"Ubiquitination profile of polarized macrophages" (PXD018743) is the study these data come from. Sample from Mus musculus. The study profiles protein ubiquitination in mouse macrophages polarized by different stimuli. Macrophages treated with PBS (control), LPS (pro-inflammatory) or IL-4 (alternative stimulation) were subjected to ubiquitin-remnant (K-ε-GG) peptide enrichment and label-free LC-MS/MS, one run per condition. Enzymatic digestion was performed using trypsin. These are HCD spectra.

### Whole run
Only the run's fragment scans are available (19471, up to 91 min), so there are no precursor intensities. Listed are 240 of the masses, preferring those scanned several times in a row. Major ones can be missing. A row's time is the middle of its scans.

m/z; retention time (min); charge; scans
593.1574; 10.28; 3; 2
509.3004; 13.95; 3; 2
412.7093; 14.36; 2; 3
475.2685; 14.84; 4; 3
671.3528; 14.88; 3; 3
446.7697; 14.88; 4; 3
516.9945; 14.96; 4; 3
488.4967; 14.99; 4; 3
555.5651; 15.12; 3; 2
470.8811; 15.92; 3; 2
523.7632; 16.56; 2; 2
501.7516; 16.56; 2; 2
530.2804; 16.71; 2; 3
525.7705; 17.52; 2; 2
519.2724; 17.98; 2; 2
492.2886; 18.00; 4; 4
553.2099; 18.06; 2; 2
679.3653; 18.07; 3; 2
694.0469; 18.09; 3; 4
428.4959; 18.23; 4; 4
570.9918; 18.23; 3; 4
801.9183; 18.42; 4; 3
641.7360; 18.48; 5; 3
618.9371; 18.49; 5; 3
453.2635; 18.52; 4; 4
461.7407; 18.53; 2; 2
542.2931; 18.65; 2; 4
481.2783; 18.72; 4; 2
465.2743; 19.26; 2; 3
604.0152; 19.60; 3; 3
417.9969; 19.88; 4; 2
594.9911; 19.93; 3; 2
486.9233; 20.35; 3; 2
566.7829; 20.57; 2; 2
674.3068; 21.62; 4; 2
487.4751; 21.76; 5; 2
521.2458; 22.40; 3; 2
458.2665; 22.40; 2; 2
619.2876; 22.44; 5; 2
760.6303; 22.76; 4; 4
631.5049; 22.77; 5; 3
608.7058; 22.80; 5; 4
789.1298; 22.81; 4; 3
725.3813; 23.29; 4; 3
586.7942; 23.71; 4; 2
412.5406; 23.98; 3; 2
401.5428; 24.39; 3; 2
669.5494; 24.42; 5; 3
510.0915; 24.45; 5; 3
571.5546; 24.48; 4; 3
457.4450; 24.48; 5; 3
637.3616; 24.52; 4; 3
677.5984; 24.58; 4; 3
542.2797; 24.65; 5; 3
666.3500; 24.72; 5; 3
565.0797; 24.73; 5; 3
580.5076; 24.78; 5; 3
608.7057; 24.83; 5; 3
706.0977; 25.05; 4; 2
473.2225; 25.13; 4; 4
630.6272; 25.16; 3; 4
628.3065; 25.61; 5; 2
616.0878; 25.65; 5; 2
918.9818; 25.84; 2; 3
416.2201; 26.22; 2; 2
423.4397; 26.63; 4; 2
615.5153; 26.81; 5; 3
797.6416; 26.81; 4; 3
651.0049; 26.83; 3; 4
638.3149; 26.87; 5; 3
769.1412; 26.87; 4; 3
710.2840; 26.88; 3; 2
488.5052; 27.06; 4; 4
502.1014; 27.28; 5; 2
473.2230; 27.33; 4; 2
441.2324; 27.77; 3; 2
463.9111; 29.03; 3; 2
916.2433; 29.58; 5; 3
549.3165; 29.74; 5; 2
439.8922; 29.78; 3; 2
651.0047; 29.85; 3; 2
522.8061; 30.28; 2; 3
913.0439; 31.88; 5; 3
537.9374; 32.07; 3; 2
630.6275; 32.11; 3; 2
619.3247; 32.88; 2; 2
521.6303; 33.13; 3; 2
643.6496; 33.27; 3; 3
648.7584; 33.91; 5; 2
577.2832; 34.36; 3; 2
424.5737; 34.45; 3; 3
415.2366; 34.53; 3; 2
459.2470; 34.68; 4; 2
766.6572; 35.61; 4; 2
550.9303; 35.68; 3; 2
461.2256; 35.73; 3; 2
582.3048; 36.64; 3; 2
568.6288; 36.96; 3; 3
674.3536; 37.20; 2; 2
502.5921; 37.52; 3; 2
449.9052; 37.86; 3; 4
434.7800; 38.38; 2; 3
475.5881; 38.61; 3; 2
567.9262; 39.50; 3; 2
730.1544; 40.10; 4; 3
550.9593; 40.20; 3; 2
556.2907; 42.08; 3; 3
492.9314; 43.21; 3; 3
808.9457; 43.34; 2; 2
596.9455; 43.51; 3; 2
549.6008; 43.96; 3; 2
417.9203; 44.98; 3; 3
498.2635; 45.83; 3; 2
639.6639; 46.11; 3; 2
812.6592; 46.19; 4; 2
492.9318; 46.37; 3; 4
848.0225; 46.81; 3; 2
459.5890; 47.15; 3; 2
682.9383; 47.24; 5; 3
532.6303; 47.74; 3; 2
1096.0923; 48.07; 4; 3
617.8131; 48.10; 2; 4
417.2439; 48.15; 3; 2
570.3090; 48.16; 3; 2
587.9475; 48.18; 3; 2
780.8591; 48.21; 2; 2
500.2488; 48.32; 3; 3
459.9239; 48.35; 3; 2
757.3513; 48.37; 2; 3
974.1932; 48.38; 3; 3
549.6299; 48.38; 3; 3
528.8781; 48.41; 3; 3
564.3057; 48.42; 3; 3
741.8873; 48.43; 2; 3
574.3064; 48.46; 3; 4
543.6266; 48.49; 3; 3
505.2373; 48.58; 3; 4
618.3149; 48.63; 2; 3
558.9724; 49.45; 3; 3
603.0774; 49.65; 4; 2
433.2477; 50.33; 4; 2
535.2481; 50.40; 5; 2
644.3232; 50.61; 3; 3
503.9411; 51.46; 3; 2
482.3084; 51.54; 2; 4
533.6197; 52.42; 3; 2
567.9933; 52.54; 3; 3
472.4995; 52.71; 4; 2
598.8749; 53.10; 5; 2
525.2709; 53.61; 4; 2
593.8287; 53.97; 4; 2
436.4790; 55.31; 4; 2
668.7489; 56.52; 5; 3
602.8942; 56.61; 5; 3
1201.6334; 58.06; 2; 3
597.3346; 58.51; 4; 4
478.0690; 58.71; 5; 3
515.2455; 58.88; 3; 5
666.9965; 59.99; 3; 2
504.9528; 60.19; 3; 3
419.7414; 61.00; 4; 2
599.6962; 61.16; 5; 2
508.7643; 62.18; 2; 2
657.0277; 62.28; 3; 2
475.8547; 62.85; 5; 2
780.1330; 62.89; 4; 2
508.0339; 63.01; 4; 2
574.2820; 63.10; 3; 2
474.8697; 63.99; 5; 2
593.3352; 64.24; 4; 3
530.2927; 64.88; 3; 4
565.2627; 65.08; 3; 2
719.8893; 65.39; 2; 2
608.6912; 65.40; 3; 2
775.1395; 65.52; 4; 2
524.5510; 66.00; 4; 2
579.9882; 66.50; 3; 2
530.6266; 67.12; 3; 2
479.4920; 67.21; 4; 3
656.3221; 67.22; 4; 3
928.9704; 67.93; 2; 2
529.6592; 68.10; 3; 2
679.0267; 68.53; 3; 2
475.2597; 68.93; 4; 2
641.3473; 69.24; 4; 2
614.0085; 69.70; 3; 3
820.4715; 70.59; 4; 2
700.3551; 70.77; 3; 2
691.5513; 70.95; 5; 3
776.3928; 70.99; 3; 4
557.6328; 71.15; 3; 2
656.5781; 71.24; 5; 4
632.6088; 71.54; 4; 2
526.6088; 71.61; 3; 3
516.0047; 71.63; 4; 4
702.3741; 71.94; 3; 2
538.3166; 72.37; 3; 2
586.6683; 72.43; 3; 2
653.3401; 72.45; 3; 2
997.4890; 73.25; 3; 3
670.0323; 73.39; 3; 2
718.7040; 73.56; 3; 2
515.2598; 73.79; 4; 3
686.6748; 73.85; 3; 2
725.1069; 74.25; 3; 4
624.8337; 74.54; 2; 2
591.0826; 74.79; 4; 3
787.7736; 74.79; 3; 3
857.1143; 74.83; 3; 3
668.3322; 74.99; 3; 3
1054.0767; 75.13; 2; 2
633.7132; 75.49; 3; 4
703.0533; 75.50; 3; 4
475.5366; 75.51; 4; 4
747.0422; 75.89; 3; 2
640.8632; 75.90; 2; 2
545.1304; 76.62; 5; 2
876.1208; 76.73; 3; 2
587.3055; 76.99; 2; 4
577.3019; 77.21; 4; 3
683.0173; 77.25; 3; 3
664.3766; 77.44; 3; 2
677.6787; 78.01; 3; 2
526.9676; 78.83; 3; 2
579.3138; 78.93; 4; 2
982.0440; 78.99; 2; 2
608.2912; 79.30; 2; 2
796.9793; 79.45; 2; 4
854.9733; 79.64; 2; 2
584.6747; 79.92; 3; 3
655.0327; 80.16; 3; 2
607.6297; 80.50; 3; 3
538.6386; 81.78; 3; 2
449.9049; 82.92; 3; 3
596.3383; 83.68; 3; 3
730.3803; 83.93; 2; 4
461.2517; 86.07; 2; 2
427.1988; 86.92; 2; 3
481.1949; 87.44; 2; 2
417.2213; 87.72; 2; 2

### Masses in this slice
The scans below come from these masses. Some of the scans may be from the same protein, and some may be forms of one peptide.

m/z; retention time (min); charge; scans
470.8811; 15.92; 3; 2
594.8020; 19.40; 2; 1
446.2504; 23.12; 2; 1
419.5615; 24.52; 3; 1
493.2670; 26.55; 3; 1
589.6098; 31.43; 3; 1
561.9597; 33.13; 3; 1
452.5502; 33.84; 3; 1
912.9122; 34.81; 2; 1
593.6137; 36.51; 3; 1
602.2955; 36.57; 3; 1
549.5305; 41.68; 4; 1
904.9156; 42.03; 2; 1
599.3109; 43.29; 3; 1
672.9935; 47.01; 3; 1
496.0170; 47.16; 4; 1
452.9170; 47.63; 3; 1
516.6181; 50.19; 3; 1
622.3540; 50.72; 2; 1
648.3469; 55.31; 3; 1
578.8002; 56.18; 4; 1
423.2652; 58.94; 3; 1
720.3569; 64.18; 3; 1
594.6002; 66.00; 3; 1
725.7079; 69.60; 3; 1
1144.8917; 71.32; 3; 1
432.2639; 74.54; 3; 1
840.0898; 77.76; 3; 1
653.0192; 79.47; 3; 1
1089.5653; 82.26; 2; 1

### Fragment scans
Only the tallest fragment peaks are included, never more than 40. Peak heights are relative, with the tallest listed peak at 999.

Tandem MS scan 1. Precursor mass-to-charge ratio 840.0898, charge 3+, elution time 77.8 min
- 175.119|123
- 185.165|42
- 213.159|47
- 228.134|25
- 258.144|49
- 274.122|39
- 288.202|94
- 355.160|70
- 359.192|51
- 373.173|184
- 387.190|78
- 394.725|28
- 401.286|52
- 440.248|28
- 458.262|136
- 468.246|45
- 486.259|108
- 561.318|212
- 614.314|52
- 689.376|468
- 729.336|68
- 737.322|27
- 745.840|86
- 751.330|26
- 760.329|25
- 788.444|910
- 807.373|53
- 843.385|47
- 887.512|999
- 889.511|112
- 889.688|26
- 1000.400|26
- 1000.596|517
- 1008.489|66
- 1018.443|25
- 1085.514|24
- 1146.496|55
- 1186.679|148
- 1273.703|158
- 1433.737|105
Identified fragments:
y1: 175.119
y2: 288.202
y3: 401.286
y4: 561.318
y5: 689.376
y6: 788.444
y6^2: 394.725
y7: 887.512
y8: 1000.596
y9: 1186.679
y10: 1273.703
y11: 1433.737
b3: 258.144
b4: 373.173
b5: 486.259
b6: 614.314
b7: 729.336
b8: 843.385
b9: 1085.514
y15-17^2: 1008.489
b4-18: 355.160
b5-18: 468.246
b12-17^2: 751.330
b13-18^2: 807.373
a5: 458.262
LV-28 internal: 185.165
LV internal: 213.159
VQ internal: 228.134
C(cam)L internal: 274.122
GTDI internal: 387.190
Ranking:
* VGTDIQDNK(gg)C(cam)SWLVVQC(cam)LLR: 0.99
Source protein: Farnesyl pyrophosphate synthase (Fdps, Q920E5)

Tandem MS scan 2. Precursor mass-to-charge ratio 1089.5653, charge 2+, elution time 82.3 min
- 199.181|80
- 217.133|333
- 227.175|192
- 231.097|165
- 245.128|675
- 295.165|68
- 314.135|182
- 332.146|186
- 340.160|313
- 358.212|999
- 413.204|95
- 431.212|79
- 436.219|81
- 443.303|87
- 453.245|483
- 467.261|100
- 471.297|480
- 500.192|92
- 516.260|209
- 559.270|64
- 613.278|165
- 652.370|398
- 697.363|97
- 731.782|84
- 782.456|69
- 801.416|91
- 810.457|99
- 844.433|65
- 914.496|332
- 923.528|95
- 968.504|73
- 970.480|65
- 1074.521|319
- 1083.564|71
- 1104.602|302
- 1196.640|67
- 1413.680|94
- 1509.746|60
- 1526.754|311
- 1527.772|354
Identified fragments:
y2: 295.165
y5: 652.370
y10: 1104.602
b2: 231.097
b3: 332.146
b4: 431.212
b5: 559.270
b6: 801.416
b7: 914.496
b8: 1074.521
b12: 1413.680
b13: 1526.754
b3-18: 314.135
b4-18: 413.204
b13-17: 1509.746
PGGQ internal: 340.160
LPF internal: 358.212
PGGQL internal: 453.245
LPFL internal: 471.297
K(gg)LC(cam) internal: 516.260
Ranking:
* TETVQK(gg)LC(cam)PGGQLPFLLY: 0.99
Source protein: Chloride intracellular channel protein 1 (Clic1, Q9Z1Q5)

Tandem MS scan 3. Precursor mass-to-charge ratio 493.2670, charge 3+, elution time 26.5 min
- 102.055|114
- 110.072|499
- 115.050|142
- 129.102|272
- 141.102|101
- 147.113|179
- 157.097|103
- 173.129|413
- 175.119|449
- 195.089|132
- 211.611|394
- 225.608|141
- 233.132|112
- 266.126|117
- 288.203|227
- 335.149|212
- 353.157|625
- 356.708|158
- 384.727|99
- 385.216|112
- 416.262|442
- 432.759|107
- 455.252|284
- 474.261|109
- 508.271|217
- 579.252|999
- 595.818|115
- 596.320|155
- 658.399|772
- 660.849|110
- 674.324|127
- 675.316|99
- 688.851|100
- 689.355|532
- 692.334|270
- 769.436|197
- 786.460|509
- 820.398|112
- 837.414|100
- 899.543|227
Identified fragments:
y1: 175.119
y2: 288.203
y3: 416.262
y4: 658.399
y5: 786.460
y6: 899.543
b2: 195.089
b3: 266.126
b4: 353.157
b5^2: 225.608
b6: 579.252
b7: 692.334
b8: 820.398
y5-17: 769.436
y5-17^2: 385.216
b4-18: 335.149
b7-18: 674.324
E immonium: 102.055
H immonium: 110.072
Ranking:
* HGASPELQK(gg)QIR: 0.99
Source protein: Peroxisomal membrane protein 11B (Pex11b, Q9Z210)

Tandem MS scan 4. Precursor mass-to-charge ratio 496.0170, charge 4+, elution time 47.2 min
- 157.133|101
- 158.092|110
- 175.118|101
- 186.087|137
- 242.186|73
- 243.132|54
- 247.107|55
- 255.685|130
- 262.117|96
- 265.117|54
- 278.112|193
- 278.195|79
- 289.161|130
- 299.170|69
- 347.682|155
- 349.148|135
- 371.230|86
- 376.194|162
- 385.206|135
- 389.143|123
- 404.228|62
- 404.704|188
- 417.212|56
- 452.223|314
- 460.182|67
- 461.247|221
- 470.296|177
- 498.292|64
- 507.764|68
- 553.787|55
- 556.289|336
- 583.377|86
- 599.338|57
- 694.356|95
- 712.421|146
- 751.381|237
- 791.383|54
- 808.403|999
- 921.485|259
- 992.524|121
Identified fragments:
y1: 175.118
y2: 289.161
y3: 452.223
y4: 694.356
y4^2: 347.682
y5: 751.381
y5^2: 376.194
y6: 808.403
y6^2: 404.704
y7: 921.485
y7^2: 461.247
y8: 992.524
y9^2: 553.787
b2: 242.186
b3: 371.230
b4: 470.296
b5: 583.377
b6: 712.421
y1-17: 158.092
y6-17: 791.383
NA internal: 186.087
LE internal: 243.132
YN internal: 278.112
NAL internal: 299.170
YNA internal: 349.148
Ranking:
* LKEVLEYNALGGK(gg)YNR: 0.99
Source protein: Farnesyl pyrophosphate synthase (Fdps, Q920E5)

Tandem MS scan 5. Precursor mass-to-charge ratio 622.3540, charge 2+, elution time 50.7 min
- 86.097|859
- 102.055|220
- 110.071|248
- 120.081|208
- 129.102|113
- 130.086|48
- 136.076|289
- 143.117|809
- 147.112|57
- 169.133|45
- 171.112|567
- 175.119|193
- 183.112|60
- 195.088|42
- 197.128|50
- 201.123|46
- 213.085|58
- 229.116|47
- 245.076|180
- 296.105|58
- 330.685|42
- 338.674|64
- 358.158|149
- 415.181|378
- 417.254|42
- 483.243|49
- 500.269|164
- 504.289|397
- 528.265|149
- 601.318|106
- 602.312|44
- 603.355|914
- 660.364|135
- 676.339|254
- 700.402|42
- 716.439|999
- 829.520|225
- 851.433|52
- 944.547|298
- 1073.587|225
Identified fragments:
y1: 175.119
y2: 417.254
y3: 504.289
y4: 603.355
y5: 716.439
y6: 829.520
y7: 944.547
y8: 1073.587
b2: 171.112
b4: 415.181
b5: 528.265
a2: 143.117
a5: 500.269
DI-28 internal: 201.123
DI internal: 229.116
ED internal: 245.076
IED internal: 358.158
L/I immonium: 86.097
E immonium: 102.055
Ranking:
* GIEDIIVSK(gg)R: 0.99
Source protein: Crooked neck-like protein 1 (Crnkl1, P63154)

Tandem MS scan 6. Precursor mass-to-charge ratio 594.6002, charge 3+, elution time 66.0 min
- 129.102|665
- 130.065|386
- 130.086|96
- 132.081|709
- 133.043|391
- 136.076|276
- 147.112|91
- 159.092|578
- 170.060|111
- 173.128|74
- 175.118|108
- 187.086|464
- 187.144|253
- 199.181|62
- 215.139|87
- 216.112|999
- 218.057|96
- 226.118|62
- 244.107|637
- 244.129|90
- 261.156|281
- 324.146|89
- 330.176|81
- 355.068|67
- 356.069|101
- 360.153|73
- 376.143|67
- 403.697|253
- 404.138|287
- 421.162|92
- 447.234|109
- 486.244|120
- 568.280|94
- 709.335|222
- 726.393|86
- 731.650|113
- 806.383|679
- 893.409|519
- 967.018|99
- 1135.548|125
Identified fragments:
y1: 147.112
y2: 261.156
y3: 447.234
y5: 709.335
y6: 806.383
y6^2: 403.697
y7: 893.409
y8: 1135.548
y8^2: 568.280
b2: 244.107
b3: 404.138
y1-18: 129.102
y1-17: 130.086
y2-17: 244.129
a2: 216.112
a3: 376.143
C(cam)G internal: 218.057
K(gg)S internal: 330.176
PDF internal: 360.153
GWK(gg) internal: 486.244
C(cam) immonium: 133.043
W immonium: 159.092
Ranking:
* GWC(cam)GWK(gg)SPDFWNK: 0.99
Source protein: Ufm1-specific protease 2 (Ufsp2, Q99K23)

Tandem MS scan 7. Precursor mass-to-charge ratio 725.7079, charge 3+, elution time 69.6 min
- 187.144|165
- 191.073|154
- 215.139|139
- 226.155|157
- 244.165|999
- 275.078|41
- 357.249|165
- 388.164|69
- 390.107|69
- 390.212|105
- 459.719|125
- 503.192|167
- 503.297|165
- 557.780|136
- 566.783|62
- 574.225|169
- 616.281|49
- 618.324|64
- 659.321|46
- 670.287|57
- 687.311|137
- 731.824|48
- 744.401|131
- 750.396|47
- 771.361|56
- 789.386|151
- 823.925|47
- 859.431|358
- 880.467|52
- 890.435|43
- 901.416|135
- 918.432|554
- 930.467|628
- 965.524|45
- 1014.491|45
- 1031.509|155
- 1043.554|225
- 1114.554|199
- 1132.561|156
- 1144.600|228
Identified fragments:
y2: 244.165
y3: 357.249
y6: 744.401
y7: 859.431
y8: 930.467
y9: 1043.554
y10: 1144.600
b2: 390.212
b3: 503.297
b4: 618.324
b6: 789.386
b7: 918.432
b7^2: 459.719
b8: 1031.509
b9: 1132.561
b9^2: 566.783
y2-18: 226.155
b8-17: 1014.491
b9-18: 1114.554
b9-18^2: 557.780
a7: 890.435
LT-28 internal: 187.144
LT internal: 215.139
C(cam)N internal: 275.078
C(cam)NL internal: 388.164
DC(cam)N internal: 390.107
DC(cam)NL internal: 503.192
Ranking:
* K(gg)FLDGNELTLADC(cam)NLLPK: 0.99
Source protein: Chloride intracellular channel protein 1 (Clic1, Q9Z1Q5)

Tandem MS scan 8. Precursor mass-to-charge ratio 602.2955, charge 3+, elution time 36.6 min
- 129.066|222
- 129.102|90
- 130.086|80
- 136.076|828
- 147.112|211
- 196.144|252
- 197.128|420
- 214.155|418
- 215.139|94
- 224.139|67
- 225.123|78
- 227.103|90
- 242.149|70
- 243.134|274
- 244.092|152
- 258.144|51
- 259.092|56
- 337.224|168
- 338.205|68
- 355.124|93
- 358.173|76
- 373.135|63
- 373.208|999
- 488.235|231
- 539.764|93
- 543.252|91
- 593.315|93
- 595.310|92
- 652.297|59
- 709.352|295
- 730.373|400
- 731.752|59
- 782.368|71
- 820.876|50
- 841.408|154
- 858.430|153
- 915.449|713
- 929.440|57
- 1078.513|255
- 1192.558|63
Identified fragments:
y1: 147.112
y3: 373.208
y4: 488.235
y5: 730.373
y6: 858.430
y7: 915.449
y8: 1078.513
y8^2: 539.764
y9: 1192.558
y12^2: 782.368
b2: 242.149
y1-18: 129.102
y1-17: 130.086
y2-18: 258.144
y6-17: 841.408
y10-18^2: 652.297
b2-18: 224.139
b2-17: 225.123
b3-18: 337.224
b3-17: 338.205
b5-18: 595.310
b6-18: 709.352
b8-18: 929.440
b13-18^2: 820.876
a2: 214.155
LE-28 internal: 215.139
PE internal: 227.103
LE internal: 243.134
EN internal: 244.092
EE internal: 259.092
EEN-18 internal: 355.124
K(gg)D internal: 358.173
EEN internal: 373.135
GQK(gg)D internal: 543.252
Y immonium: 136.076
Ranking:
* QILEENYGQK(gg)DPEK: 0.99
Source protein: Farnesyl pyrophosphate synthase (Fdps, Q920E5)

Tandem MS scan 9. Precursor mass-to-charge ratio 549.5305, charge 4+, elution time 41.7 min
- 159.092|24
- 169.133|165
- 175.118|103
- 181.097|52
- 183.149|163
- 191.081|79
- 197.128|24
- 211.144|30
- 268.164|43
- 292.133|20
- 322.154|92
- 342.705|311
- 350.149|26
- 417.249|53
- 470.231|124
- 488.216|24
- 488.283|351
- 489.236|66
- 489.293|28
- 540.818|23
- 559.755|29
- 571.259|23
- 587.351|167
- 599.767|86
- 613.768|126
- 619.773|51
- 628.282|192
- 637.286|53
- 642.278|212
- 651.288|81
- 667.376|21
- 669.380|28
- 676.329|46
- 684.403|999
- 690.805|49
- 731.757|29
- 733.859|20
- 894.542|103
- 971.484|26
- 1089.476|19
Identified fragments:
y1: 175.118
y3: 417.249
y4: 488.283
y5: 587.351
y6: 684.403
y6^2: 342.705
y8: 894.542
b10^2: 651.288
y6-17: 667.376
b10-18^2: 642.278
b11-18^2: 690.805
PV-28 internal: 169.133
PL-28 internal: 183.149
PV internal: 197.128
PL internal: 211.144
PVA internal: 268.164
Ranking:
* ESK(gg)YGAHNYHPLPVALER: 0.90
Source protein: Ornithine aminotransferase, mitochondrial (Oat, P29758)

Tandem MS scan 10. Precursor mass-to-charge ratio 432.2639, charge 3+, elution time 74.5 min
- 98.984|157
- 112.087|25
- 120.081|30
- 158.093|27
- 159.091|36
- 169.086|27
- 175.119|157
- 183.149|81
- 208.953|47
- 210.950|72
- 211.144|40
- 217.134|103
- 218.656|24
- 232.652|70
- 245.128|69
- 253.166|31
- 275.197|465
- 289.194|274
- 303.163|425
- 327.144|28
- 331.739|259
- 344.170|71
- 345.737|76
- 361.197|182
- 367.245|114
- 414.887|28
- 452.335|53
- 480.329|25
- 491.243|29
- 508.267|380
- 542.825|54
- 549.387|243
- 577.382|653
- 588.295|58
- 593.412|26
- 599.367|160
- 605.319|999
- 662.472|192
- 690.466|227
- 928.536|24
Identified fragments: none made
Ranking: unknown

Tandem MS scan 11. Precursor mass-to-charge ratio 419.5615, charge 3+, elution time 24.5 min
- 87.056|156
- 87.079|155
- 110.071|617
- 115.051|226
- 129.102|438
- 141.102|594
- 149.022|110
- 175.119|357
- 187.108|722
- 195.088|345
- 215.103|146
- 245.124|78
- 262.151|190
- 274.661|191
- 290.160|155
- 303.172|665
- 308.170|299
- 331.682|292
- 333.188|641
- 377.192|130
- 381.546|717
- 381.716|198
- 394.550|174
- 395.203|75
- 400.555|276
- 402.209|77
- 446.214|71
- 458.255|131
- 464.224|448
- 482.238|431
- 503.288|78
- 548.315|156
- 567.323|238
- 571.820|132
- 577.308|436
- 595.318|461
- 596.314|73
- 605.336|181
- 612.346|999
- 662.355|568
Identified fragments:
y1: 175.119
y2: 262.151
y3: 333.188
y5: 662.355
y5^2: 331.682
b2: 195.088
b3: 308.170
b4: 395.203
b5: 482.238
b6: 595.318
y2-17: 245.124
y4-18: 402.209
b3-18: 290.160
b4-18: 377.192
b5-18: 464.224
b6-18: 577.308
a6: 567.323
H immonium: 110.071
Ranking:
* HGLSSLK(gg)SASR: 0.99
Source protein: ETS domain-containing protein Elk-3 (Elk3, P41971)

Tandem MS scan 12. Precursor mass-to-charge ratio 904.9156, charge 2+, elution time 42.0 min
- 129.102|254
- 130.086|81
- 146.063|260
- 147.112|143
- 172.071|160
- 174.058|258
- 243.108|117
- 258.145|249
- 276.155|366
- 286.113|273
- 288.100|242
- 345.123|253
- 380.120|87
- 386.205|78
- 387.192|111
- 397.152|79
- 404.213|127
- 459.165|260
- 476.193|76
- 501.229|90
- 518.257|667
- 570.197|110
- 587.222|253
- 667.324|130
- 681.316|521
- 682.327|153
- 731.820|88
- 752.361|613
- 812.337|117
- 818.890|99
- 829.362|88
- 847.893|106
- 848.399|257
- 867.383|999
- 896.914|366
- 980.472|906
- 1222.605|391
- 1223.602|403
Identified fragments:
y1: 147.112
y2: 276.155
y3: 404.213
y4: 518.257
y5: 681.316
y6: 752.361
y7: 867.383
y8: 980.472
y9: 1222.605
b1: 174.058
b2: 288.100
b3: 345.123
b4: 459.165
b5: 587.222
b6: 829.362
y1-18: 129.102
y1-17: 130.086
y2-18: 258.145
y3-18: 386.205
y3-17: 387.192
y4-17: 501.229
y10-17^2: 667.324
b5-17: 570.197
b6-17: 812.337
a1: 146.063
NG internal: 172.071
NQ internal: 243.108
NGN internal: 286.113
y9 13C: 1223.602
Ranking:
* (ac)-MNGNQK(gg)LDAYNQEK: 0.99
Source protein: Farnesyl pyrophosphate synthase (Fdps, Q920E5)

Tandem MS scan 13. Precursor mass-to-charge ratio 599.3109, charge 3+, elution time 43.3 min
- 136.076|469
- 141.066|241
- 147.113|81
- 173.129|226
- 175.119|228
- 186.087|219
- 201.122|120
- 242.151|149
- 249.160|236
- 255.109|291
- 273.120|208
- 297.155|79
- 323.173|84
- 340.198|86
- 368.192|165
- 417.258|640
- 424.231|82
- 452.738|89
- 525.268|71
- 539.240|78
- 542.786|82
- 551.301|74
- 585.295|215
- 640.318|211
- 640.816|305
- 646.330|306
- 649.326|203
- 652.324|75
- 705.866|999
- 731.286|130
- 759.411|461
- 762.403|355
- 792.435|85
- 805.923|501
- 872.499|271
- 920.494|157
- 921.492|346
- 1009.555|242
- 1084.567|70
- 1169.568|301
Identified fragments:
y1: 175.119
y2: 417.258
y4: 646.330
y5: 759.411
y6: 872.499
y7: 1009.555
y8^2: 585.295
y9^2: 649.326
y10^2: 705.866
y11^2: 762.403
y12^2: 805.923
b3: 186.087
b4: 273.120
y9-18^2: 640.318
y9-17^2: 640.816
b4-18: 255.109
b5-18: 368.192
SI-28 internal: 173.129
SI internal: 201.122
IQ internal: 242.151
IQC(cam)H internal: 539.240
Ranking:
* GGASIIQC(cam)HILNDK(gg)R: 0.99
Source protein: WD repeat-containing protein 48 (Wdr48, Q8BH57)

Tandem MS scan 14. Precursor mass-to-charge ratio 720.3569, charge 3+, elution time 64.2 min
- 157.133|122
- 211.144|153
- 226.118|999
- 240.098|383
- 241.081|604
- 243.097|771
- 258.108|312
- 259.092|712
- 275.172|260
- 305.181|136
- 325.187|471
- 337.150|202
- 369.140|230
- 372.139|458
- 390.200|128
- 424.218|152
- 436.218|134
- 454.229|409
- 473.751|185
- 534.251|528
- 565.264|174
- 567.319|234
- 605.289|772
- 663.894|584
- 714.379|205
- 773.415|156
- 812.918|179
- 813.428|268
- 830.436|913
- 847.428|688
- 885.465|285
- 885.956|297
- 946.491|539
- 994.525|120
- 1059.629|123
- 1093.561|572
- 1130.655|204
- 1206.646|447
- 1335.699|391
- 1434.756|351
Identified fragments:
y3: 275.172
y4: 390.200
y6: 534.251
y7: 605.289
y8: 847.428
y8^2: 424.218
y9: 946.491
y9^2: 473.751
y10: 1093.561
y11: 1206.646
y12: 1335.699
y13: 1434.756
y15^2: 830.436
b2: 243.097
b3: 372.139
y16-18^2: 885.465
y16-17^2: 885.956
QP internal: 226.118
EQ-18 internal: 240.098
EE-18 internal: 241.081
EQ internal: 258.108
EE internal: 259.092
PQV internal: 325.187
PQVE internal: 454.229
PQVELF internal: 714.379
Ranking:
* (ac)-AEEQPQVELFVK(gg)AGSDGAK: 0.99
Source protein: Chloride intracellular channel protein 1 (Clic1, Q9Z1Q5)

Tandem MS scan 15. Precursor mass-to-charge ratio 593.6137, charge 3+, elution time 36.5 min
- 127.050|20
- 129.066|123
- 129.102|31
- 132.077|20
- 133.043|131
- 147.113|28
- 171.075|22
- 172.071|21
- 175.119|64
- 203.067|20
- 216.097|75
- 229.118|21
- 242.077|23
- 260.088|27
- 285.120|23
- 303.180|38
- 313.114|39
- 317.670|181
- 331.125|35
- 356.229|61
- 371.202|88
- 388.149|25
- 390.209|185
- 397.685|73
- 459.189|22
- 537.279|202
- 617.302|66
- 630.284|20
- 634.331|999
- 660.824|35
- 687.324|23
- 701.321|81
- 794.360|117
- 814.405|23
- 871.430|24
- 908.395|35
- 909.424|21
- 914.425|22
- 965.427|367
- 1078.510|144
Identified fragments:
y1: 175.119
y2: 303.180
y3: 390.209
y4: 537.279
y5: 634.331
y5^2: 317.670
y6: 794.360
y6^2: 397.685
y7: 908.395
y8: 965.427
y9: 1078.510
y10^2: 660.824
b2: 129.066
b3: 216.097
b4: 331.125
b5: 388.149
b6: 459.189
b7: 701.321
b8: 814.405
b9: 871.430
y5-17: 617.302
b4-18: 313.114
GN internal: 172.071
SD internal: 203.067
GSD-18 internal: 242.077
GSD internal: 260.088
K(gg)I internal: 356.229
GAK(gg) internal: 371.202
C(cam) immonium: 133.043
Ranking:
* AGSDGAK(gg)IGNC(cam)PFSQR: 0.99
Source protein: Chloride intracellular channel protein 1 (Clic1, Q9Z1Q5)

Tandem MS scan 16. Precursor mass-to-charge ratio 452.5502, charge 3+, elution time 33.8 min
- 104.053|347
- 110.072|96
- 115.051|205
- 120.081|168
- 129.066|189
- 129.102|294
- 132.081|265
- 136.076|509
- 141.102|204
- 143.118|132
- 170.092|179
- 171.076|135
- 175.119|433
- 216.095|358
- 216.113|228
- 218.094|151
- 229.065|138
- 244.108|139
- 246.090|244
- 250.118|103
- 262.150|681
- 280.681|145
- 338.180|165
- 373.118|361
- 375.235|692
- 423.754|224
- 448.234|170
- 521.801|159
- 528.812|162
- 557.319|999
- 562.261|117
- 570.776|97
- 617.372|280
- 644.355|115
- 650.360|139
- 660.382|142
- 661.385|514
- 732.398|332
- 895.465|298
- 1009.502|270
Identified fragments:
y1: 175.119
y2: 262.150
y3: 375.235
y4: 617.372
y5: 732.398
y6: 895.465
y6^2: 448.234
y7: 1009.502
y8^2: 570.776
b2: 216.095
y8-17^2: 562.261
NM-28 internal: 218.094
NM internal: 246.090
M immonium: 104.053
Y immonium: 136.076
Ranking:
* TNMNYDK(gg)LSR: 0.99
Source protein: ETS domain-containing protein Elk-3 (Elk3, P41971) (or a close relative)

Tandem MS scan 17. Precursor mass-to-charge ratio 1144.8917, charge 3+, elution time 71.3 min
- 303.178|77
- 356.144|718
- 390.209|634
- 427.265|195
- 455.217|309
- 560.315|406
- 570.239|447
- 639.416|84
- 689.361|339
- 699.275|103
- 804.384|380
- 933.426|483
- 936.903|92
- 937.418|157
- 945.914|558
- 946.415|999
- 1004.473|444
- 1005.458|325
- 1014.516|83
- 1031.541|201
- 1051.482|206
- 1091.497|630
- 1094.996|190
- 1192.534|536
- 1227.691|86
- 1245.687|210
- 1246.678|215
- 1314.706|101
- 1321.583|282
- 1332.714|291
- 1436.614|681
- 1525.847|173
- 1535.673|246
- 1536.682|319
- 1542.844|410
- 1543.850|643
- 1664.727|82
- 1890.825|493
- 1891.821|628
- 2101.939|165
Identified fragments:
y2: 303.178
y3: 390.209
y5: 560.315
y6: 689.361
y7: 804.384
y8: 933.426
y9: 1004.473
y10: 1091.497
y11: 1192.534
y12: 1321.583
y13: 1436.614
y14: 1535.673
y15: 1664.727
y17: 1890.825
y17^2: 945.914
b3: 427.265
b5: 639.416
b8: 1031.541
b10: 1245.687
b11: 1332.714
b13: 1542.844
y17-18^2: 936.903
b8-17: 1014.516
b11-18: 1314.706
PEE internal: 356.144
PEEV internal: 455.217
PEEVD internal: 570.239
y17^2 13C: 946.415
y14 13C: 1536.682
b13 13C: 1543.850
y17 13C: 1891.821
Ranking:
* ALK(gg)VLDNYLTSPLPEEVDETSAEDEGISQR: 0.99
Source protein: Chloride intracellular channel protein 1 (Clic1, Q9Z1Q5)

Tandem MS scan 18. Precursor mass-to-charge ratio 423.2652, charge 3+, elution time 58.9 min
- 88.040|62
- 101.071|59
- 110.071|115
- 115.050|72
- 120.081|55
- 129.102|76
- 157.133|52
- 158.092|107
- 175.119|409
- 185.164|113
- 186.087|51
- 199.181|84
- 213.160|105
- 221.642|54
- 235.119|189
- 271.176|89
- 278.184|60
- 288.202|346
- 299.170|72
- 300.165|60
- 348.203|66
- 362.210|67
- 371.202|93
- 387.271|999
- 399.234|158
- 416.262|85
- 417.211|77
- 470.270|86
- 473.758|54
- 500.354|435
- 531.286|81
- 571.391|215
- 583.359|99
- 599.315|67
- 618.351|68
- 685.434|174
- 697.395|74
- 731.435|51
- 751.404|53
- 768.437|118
Identified fragments:
y1: 175.119
y2: 288.202
y3: 387.271
y4: 500.354
y5: 571.391
y6: 685.434
b2: 300.165
b4: 470.270
b5: 583.359
b6: 697.395
b7: 768.437
y1-17: 158.092
y2-17: 271.176
b7-17: 751.404
IV-28 internal: 185.164
NA internal: 186.087
IV internal: 213.160
LNA internal: 299.170
Ranking:
* GK(gg)GLLNAIVIR: 0.99
Source protein: Ornithine aminotransferase, mitochondrial (Oat, P29758)

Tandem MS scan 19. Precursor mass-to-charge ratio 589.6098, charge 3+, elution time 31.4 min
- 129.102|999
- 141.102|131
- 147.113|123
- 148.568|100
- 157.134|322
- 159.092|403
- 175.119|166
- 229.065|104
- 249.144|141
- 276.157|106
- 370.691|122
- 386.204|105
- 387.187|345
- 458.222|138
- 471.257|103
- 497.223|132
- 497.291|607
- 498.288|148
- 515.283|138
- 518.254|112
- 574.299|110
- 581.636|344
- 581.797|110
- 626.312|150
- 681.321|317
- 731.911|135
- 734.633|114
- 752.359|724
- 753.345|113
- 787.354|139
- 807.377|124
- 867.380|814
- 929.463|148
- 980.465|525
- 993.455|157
Against scan 12, this peptide measures about 42.01 Da lighter. Recurring here: scan 12's y1, y2, y4, y5, y6, y7 and y8. Moved by the same mass: scan 12's b6 to 787.354.
Identified fragments:
y1: 147.113
y2: 276.157
y4: 518.254
y5: 681.321
y6: 752.359
y7: 867.380
y8: 980.465
b6: 787.354
y1-18: 129.102
y3-18: 386.204
y3-17: 387.187
b2-17: 229.065
K(gg)LD internal: 471.257
Ranking:
* MNGNQK(gg)LDAYNQEK: 0.99
Source protein: Farnesyl pyrophosphate synthase (Fdps, Q920E5)

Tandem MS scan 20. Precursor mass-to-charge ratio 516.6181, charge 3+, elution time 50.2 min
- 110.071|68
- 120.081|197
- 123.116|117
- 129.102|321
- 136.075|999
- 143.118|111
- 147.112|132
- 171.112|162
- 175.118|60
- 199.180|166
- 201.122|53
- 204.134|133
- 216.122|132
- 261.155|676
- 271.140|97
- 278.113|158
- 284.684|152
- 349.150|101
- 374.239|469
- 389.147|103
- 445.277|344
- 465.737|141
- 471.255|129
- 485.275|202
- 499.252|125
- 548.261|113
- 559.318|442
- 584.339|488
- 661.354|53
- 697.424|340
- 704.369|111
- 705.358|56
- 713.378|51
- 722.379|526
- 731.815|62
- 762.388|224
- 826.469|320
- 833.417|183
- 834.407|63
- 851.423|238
Identified fragments:
y1: 147.112
y2: 204.134
y3: 261.155
y4: 374.239
y5: 445.277
y6: 559.318
y7: 722.379
y8: 851.423
b3: 485.275
b4: 584.339
b5: 697.424
b6: 826.469
y1-18: 129.102
y7-17: 705.358
y8-18: 833.417
LG-28 internal: 143.118
LG internal: 171.112
YN internal: 278.113
YNA internal: 349.150
K(gg)EV internal: 471.255
Y immonium: 136.075
Ranking:
* LK(gg)EVLEYNALGGK: 0.99
Source protein: Farnesyl pyrophosphate synthase (Fdps, Q920E5)

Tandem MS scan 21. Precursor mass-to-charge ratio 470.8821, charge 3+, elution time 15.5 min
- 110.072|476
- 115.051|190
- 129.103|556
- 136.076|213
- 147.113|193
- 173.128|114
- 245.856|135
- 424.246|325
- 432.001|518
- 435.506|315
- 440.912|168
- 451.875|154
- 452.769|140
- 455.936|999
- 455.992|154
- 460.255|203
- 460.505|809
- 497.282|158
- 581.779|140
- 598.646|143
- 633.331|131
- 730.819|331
Identified fragments: none made
Ranking: no confident match

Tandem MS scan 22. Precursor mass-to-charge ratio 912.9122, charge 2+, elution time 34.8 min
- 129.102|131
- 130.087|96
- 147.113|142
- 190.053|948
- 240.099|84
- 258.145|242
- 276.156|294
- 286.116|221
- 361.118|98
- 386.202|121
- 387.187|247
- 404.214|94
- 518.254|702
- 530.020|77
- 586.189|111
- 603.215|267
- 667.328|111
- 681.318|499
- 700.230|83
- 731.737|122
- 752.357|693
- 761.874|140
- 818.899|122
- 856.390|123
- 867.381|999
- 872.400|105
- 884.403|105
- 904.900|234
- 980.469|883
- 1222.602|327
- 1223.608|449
Against scan 12, this peptide measures about 15.99 Da heavier. Recurring here: that scan's y2, y3, y4, y5, y6, y7, y8 and y9. Shifted by that mass: scan 12's b1 to 190.053, b3 to 361.118, b5 to 603.215.
Identified fragments:
y1: 147.113
y2: 276.156
y3: 404.214
y4: 518.254
y5: 681.318
y6: 752.357
y7: 867.381
y8: 980.469
y9: 1222.602
b1: 190.053
b3: 361.118
b5: 603.215
y1-18: 129.102
y1-17: 130.087
y2-18: 258.145
y3-18: 386.202
y3-17: 387.187
y10-17^2: 667.328
b2-64: 240.099
b5-17: 586.189
NGN internal: 286.116
y9 13C: 1223.608
Ranking:
* (ac)-M(ox)NGNQK(gg)LDAYNQEK: 0.99
Source protein: Farnesyl pyrophosphate synthase (Fdps, Q920E5)

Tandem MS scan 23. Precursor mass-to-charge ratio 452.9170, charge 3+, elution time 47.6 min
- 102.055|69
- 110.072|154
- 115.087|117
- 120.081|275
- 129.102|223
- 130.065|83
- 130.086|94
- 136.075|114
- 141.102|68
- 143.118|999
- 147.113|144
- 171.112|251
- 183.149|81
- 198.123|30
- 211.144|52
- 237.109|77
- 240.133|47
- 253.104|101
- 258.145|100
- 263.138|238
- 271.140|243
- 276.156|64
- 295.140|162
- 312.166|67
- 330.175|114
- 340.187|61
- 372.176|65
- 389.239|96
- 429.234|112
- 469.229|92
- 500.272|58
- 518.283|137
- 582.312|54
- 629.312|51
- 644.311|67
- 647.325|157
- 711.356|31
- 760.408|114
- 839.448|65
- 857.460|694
Identified fragments:
y1: 147.113
y2: 276.156
y3: 389.239
y4: 518.283
y5: 647.325
y6: 760.408
y7: 857.460
y7^2: 429.234
b2: 171.112
b3: 258.145
y1-18: 129.102
y1-17: 130.086
y4-18: 500.272
y5-18: 629.312
b3-18: 240.133
a2: 143.118
PL-28 internal: 183.149
PL internal: 211.144
SK(gg)-18 internal: 312.166
SK(gg) internal: 330.175
PLE internal: 340.187
LEE internal: 372.176
PLEE internal: 469.229
PLEEL internal: 582.312
PLEELE internal: 711.356
E immonium: 102.055
Ranking:
* GLSK(gg)PLEELEK: 0.99
Source protein: Nuclear receptor corepressor 2 (Ncor2, Q9WU42)

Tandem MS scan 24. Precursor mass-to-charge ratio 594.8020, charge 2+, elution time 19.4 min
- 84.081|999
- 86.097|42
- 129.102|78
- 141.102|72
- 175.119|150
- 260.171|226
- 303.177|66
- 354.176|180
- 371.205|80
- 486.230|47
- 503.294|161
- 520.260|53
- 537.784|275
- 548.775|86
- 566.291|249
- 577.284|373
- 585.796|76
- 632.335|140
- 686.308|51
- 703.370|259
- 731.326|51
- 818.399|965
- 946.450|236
Identified fragments:
y1: 175.119
y2: 303.177
y4: 503.294
y5: 632.335
y6: 703.370
y7: 818.399
y8: 946.450
b2: 371.205
b3: 486.230
b5: 686.308
b2-17: 354.176
p-18^2: 585.796
L/I immonium: 86.097
Ranking:
* K(gg)QDAESLQR: 0.99
Source protein: Farnesyl pyrophosphate synthase (Fdps, Q920E5)

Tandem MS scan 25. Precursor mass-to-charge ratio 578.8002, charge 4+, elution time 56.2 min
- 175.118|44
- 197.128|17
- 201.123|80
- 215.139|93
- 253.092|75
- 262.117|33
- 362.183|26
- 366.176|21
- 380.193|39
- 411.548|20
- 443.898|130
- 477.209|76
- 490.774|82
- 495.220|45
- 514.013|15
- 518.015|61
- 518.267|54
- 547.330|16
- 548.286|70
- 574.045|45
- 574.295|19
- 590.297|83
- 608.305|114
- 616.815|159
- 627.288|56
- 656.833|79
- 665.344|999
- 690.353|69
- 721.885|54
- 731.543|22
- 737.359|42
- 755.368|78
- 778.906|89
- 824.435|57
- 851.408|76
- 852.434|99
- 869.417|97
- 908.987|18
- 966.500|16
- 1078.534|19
Identified fragments:
y1: 175.118
y5: 824.435
y6^2: 490.774
y7^2: 548.286
y8^2: 616.815
y8^3: 411.548
y9^2: 665.344
y9^3: 443.898
y10^2: 721.885
y11^2: 778.906
y12^2: 852.434
y13^2: 908.987
y14^2: 966.500
y15^3: 690.353
y15^4: 518.015
b3: 380.193
b4: 495.220
b5: 608.305
b6: 755.368
b7: 869.417
y7-17: 1078.534
y9-17^2: 656.833
b3-18: 362.183
b4-18: 477.209
b5-18: 590.297
b6-18: 737.359
b7-18: 851.408
a2: 215.139
p-18^4: 574.045
p-17^4: 574.295
HD internal: 253.092
FN internal: 262.117
LHD internal: 366.176
y15^4 13C: 518.267
Ranking:
* ELHDLFNLPHDRPYFK(gg)R at M+1: 0.99
Source protein: Ufm1-specific protease 2 (Ufsp2, Q99K23)

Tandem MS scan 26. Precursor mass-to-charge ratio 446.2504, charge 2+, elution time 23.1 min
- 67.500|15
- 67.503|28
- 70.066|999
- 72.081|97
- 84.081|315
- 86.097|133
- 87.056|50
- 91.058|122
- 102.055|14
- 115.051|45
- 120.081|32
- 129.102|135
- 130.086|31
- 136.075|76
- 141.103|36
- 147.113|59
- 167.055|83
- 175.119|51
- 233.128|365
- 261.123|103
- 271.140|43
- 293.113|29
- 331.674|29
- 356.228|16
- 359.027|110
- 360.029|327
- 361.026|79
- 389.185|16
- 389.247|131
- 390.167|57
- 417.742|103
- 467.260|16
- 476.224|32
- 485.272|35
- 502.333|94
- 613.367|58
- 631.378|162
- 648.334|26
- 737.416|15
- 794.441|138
Identified fragments: none made
Ranking: not identified

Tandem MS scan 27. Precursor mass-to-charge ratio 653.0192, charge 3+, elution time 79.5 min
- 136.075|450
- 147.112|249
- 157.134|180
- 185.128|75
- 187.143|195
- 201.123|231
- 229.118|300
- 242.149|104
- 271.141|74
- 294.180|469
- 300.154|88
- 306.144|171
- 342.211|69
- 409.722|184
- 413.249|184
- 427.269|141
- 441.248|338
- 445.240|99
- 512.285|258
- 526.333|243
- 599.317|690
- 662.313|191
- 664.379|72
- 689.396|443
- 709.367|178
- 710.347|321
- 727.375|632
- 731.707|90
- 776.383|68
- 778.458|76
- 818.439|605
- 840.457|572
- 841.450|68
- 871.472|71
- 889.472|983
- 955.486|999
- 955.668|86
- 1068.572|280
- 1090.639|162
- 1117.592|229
Identified fragments:
y1: 147.112
y2: 294.180
y3: 441.248
y4: 512.285
y5: 599.317
y6: 727.375
y7: 840.457
y8: 955.486
y9: 1068.572
b2: 342.211
b3: 413.249
b4: 526.333
b5: 689.396
b6: 818.439
b6^2: 409.722
b7: 889.472
b7^2: 445.240
b9: 1117.592
y6-18: 709.367
y6-17: 710.347
b7-18: 871.472
AL-28 internal: 157.134
AL internal: 185.128
LD-28 internal: 201.123
LD internal: 229.118
LQ internal: 242.149
ALD internal: 300.154
SAF internal: 306.144
Y immonium: 136.075
Ranking:
* VK(gg)ALYEALDLQSAFFK: 0.99
Source protein: Farnesyl pyrophosphate synthase (Fdps, Q920E5)

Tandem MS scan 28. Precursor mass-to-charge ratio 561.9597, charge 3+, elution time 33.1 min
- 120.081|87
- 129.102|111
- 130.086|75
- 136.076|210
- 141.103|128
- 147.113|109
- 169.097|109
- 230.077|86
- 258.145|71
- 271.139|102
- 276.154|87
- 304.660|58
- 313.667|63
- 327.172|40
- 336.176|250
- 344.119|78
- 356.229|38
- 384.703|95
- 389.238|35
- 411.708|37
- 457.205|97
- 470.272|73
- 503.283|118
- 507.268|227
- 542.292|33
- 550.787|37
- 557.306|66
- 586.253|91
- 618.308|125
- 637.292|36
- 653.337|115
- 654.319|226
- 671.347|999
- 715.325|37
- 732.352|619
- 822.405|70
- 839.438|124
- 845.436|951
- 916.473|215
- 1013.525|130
Identified fragments:
y1: 147.113
y2: 276.154
y3: 389.238
y4: 503.283
y5: 618.308
y6: 732.352
y7: 845.436
y8: 916.473
y9: 1013.525
y9^2: 507.268
b2: 356.229
b3: 470.272
b4: 557.306
b5: 671.347
b5^2: 336.176
b6^2: 384.703
b7: 839.438
y1-18: 129.102
y1-17: 130.086
y2-18: 258.145
y6-17: 715.325
b5-18: 653.337
b5-17: 654.319
b5-18^2: 327.172
b7-17: 822.405
b7-17^2: 411.708
PA-28 internal: 141.103
PA internal: 169.097
ND internal: 230.077
NDN internal: 344.119
LNDN internal: 457.205
Ranking:
* IK(gg)NSNPALNDNLEK: 0.99
Source protein: Chloride intracellular channel protein 1 (Clic1, Q9Z1Q5)

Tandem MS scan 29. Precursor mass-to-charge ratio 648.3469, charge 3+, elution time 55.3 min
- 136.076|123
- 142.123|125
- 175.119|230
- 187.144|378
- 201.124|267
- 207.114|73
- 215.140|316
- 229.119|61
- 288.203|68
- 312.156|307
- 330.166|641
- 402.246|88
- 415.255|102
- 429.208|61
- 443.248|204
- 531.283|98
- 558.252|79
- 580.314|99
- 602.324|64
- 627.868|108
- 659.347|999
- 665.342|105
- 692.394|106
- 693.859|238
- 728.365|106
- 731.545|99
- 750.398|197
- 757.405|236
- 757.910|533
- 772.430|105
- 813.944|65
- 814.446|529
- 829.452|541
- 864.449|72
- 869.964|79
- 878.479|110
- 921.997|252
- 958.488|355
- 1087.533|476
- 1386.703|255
Identified fragments: none made
Ranking: unidentified

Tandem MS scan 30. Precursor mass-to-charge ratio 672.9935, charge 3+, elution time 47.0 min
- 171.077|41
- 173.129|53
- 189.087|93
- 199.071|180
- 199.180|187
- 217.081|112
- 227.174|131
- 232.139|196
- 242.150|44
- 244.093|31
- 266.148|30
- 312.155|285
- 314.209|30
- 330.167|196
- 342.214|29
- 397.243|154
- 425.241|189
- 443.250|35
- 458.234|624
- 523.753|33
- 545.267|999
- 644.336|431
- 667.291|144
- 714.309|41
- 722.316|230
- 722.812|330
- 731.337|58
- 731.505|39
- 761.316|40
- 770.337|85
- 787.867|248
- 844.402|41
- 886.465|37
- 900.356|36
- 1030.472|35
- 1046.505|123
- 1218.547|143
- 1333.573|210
Identified fragments:
y2: 232.139
y4: 458.234
y5: 545.267
y6: 644.336
y7: 886.465
y8: 1046.505
y8^2: 523.753
y10: 1218.547
y11: 1333.573
y11^2: 667.291
y13^2: 787.867
y14^2: 844.402
b2: 217.081
b3: 330.167
b4: 443.250
y12-18^2: 722.316
y12-17^2: 722.812
b2-18: 199.071
b3-18: 312.155
b4-18: 425.241
a2: 189.087
LL-28 internal: 199.180
LL internal: 227.174
LQ internal: 242.150
QD internal: 244.093
SLL internal: 314.209
K(gg)V internal: 342.214
Ranking:
* ESLLLQDGDC(cam)K(gg)VSPEGR: 0.99
Source protein: ETS domain-containing protein Elk-3 (Elk3, P41971)

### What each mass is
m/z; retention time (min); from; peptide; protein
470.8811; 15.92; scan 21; unknown; -
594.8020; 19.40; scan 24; K(gg)QDAESLQR; Fdps
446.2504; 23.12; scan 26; unknown; -
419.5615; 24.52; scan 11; HGLSSLK(gg)SASR; Elk3
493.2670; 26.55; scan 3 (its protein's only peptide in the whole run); HGASPELQK(gg)QIR; Pex11b (rests on one peptide)
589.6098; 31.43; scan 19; MNGNQK(gg)LDAYNQEK; Fdps
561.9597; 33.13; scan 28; IK(gg)NSNPALNDNLEK; Clic1
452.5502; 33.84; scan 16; TNMNYDK(gg)LSR; Elk3 (or a close relative)
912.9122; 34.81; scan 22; (ac)-M(ox)NGNQK(gg)LDAYNQEK; Fdps
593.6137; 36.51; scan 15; AGSDGAK(gg)IGNC(cam)PFSQR; Clic1
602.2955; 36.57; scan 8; QILEENYGQK(gg)DPEK; Fdps
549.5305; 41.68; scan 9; ESK(gg)YGAHNYHPLPVALER; Oat
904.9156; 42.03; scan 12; (ac)-MNGNQK(gg)LDAYNQEK; Fdps
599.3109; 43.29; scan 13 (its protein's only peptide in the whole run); GGASIIQC(cam)HILNDK(gg)R; Wdr48 (rests on one peptide)
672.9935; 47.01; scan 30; ESLLLQDGDC(cam)K(gg)VSPEGR; Elk3
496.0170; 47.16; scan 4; LKEVLEYNALGGK(gg)YNR; Fdps
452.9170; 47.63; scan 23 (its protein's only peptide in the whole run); GLSK(gg)PLEELEK; Ncor2 (rests on one peptide)
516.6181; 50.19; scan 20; LK(gg)EVLEYNALGGK; Fdps
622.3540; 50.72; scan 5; GIEDIIVSK(gg)R; Crnkl1
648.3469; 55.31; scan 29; unknown; -
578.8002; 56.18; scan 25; ELHDLFNLPHDRPYFK(gg)R at M+1; Ufsp2
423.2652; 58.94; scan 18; GK(gg)GLLNAIVIR; Oat
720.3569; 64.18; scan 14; (ac)-AEEQPQVELFVK(gg)AGSDGAK; Clic1
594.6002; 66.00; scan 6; GWC(cam)GWK(gg)SPDFWNK; Ufsp2
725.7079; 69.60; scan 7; K(gg)FLDGNELTLADC(cam)NLLPK; Clic1
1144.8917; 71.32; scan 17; ALK(gg)VLDNYLTSPLPEEVDETSAEDEGISQR; Clic1
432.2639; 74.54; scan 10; unknown; -
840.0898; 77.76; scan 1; VGTDIQDNK(gg)C(cam)SWLVVQC(cam)LLR; Fdps
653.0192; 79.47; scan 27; VK(gg)ALYEALDLQSAFFK; Fdps
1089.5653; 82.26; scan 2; TETVQK(gg)LC(cam)PGGQLPFLLY; Clic1

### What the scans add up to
- Scans 1, 4, 8, 12, 19, 20, 22, 24 and 27: 7 peptides of Farnesyl pyrophosphate synthase (Fdps, Q920E5). These scans cover residues 1-14, 45-60, 76-84, 258-277, 284-297 and 301-316 of its 353 residues.
- Scans 2, 7, 14, 15, 17 and 28: 6 peptides of Chloride intracellular channel protein 1 (Clic1, Q9Z1Q5). These scans cover residues 2-29, 52-69, 118-131 and 136-183 of its 241 residues.
- Scans 6 and 25: 2 peptides of Ufm1-specific protease 2 (Ufsp2, Q99K23). These scans cover residues 221-237 and 434-446 of its 461 residues.
- Scans 9 and 18: 2 peptides of Ornithine aminotransferase, mitochondrial (Oat, P29758). These scans cover residues 47-64 and 373-383 of its 439 residues.
- Scans 11, 16 and 30: 3 peptides of ETS domain-containing protein Elk-3 (Elk3, P41971). These scans cover residues 52-61, 103-119 and 124-134 of its 409 residues. 1 of the peptides could also come from a close relative.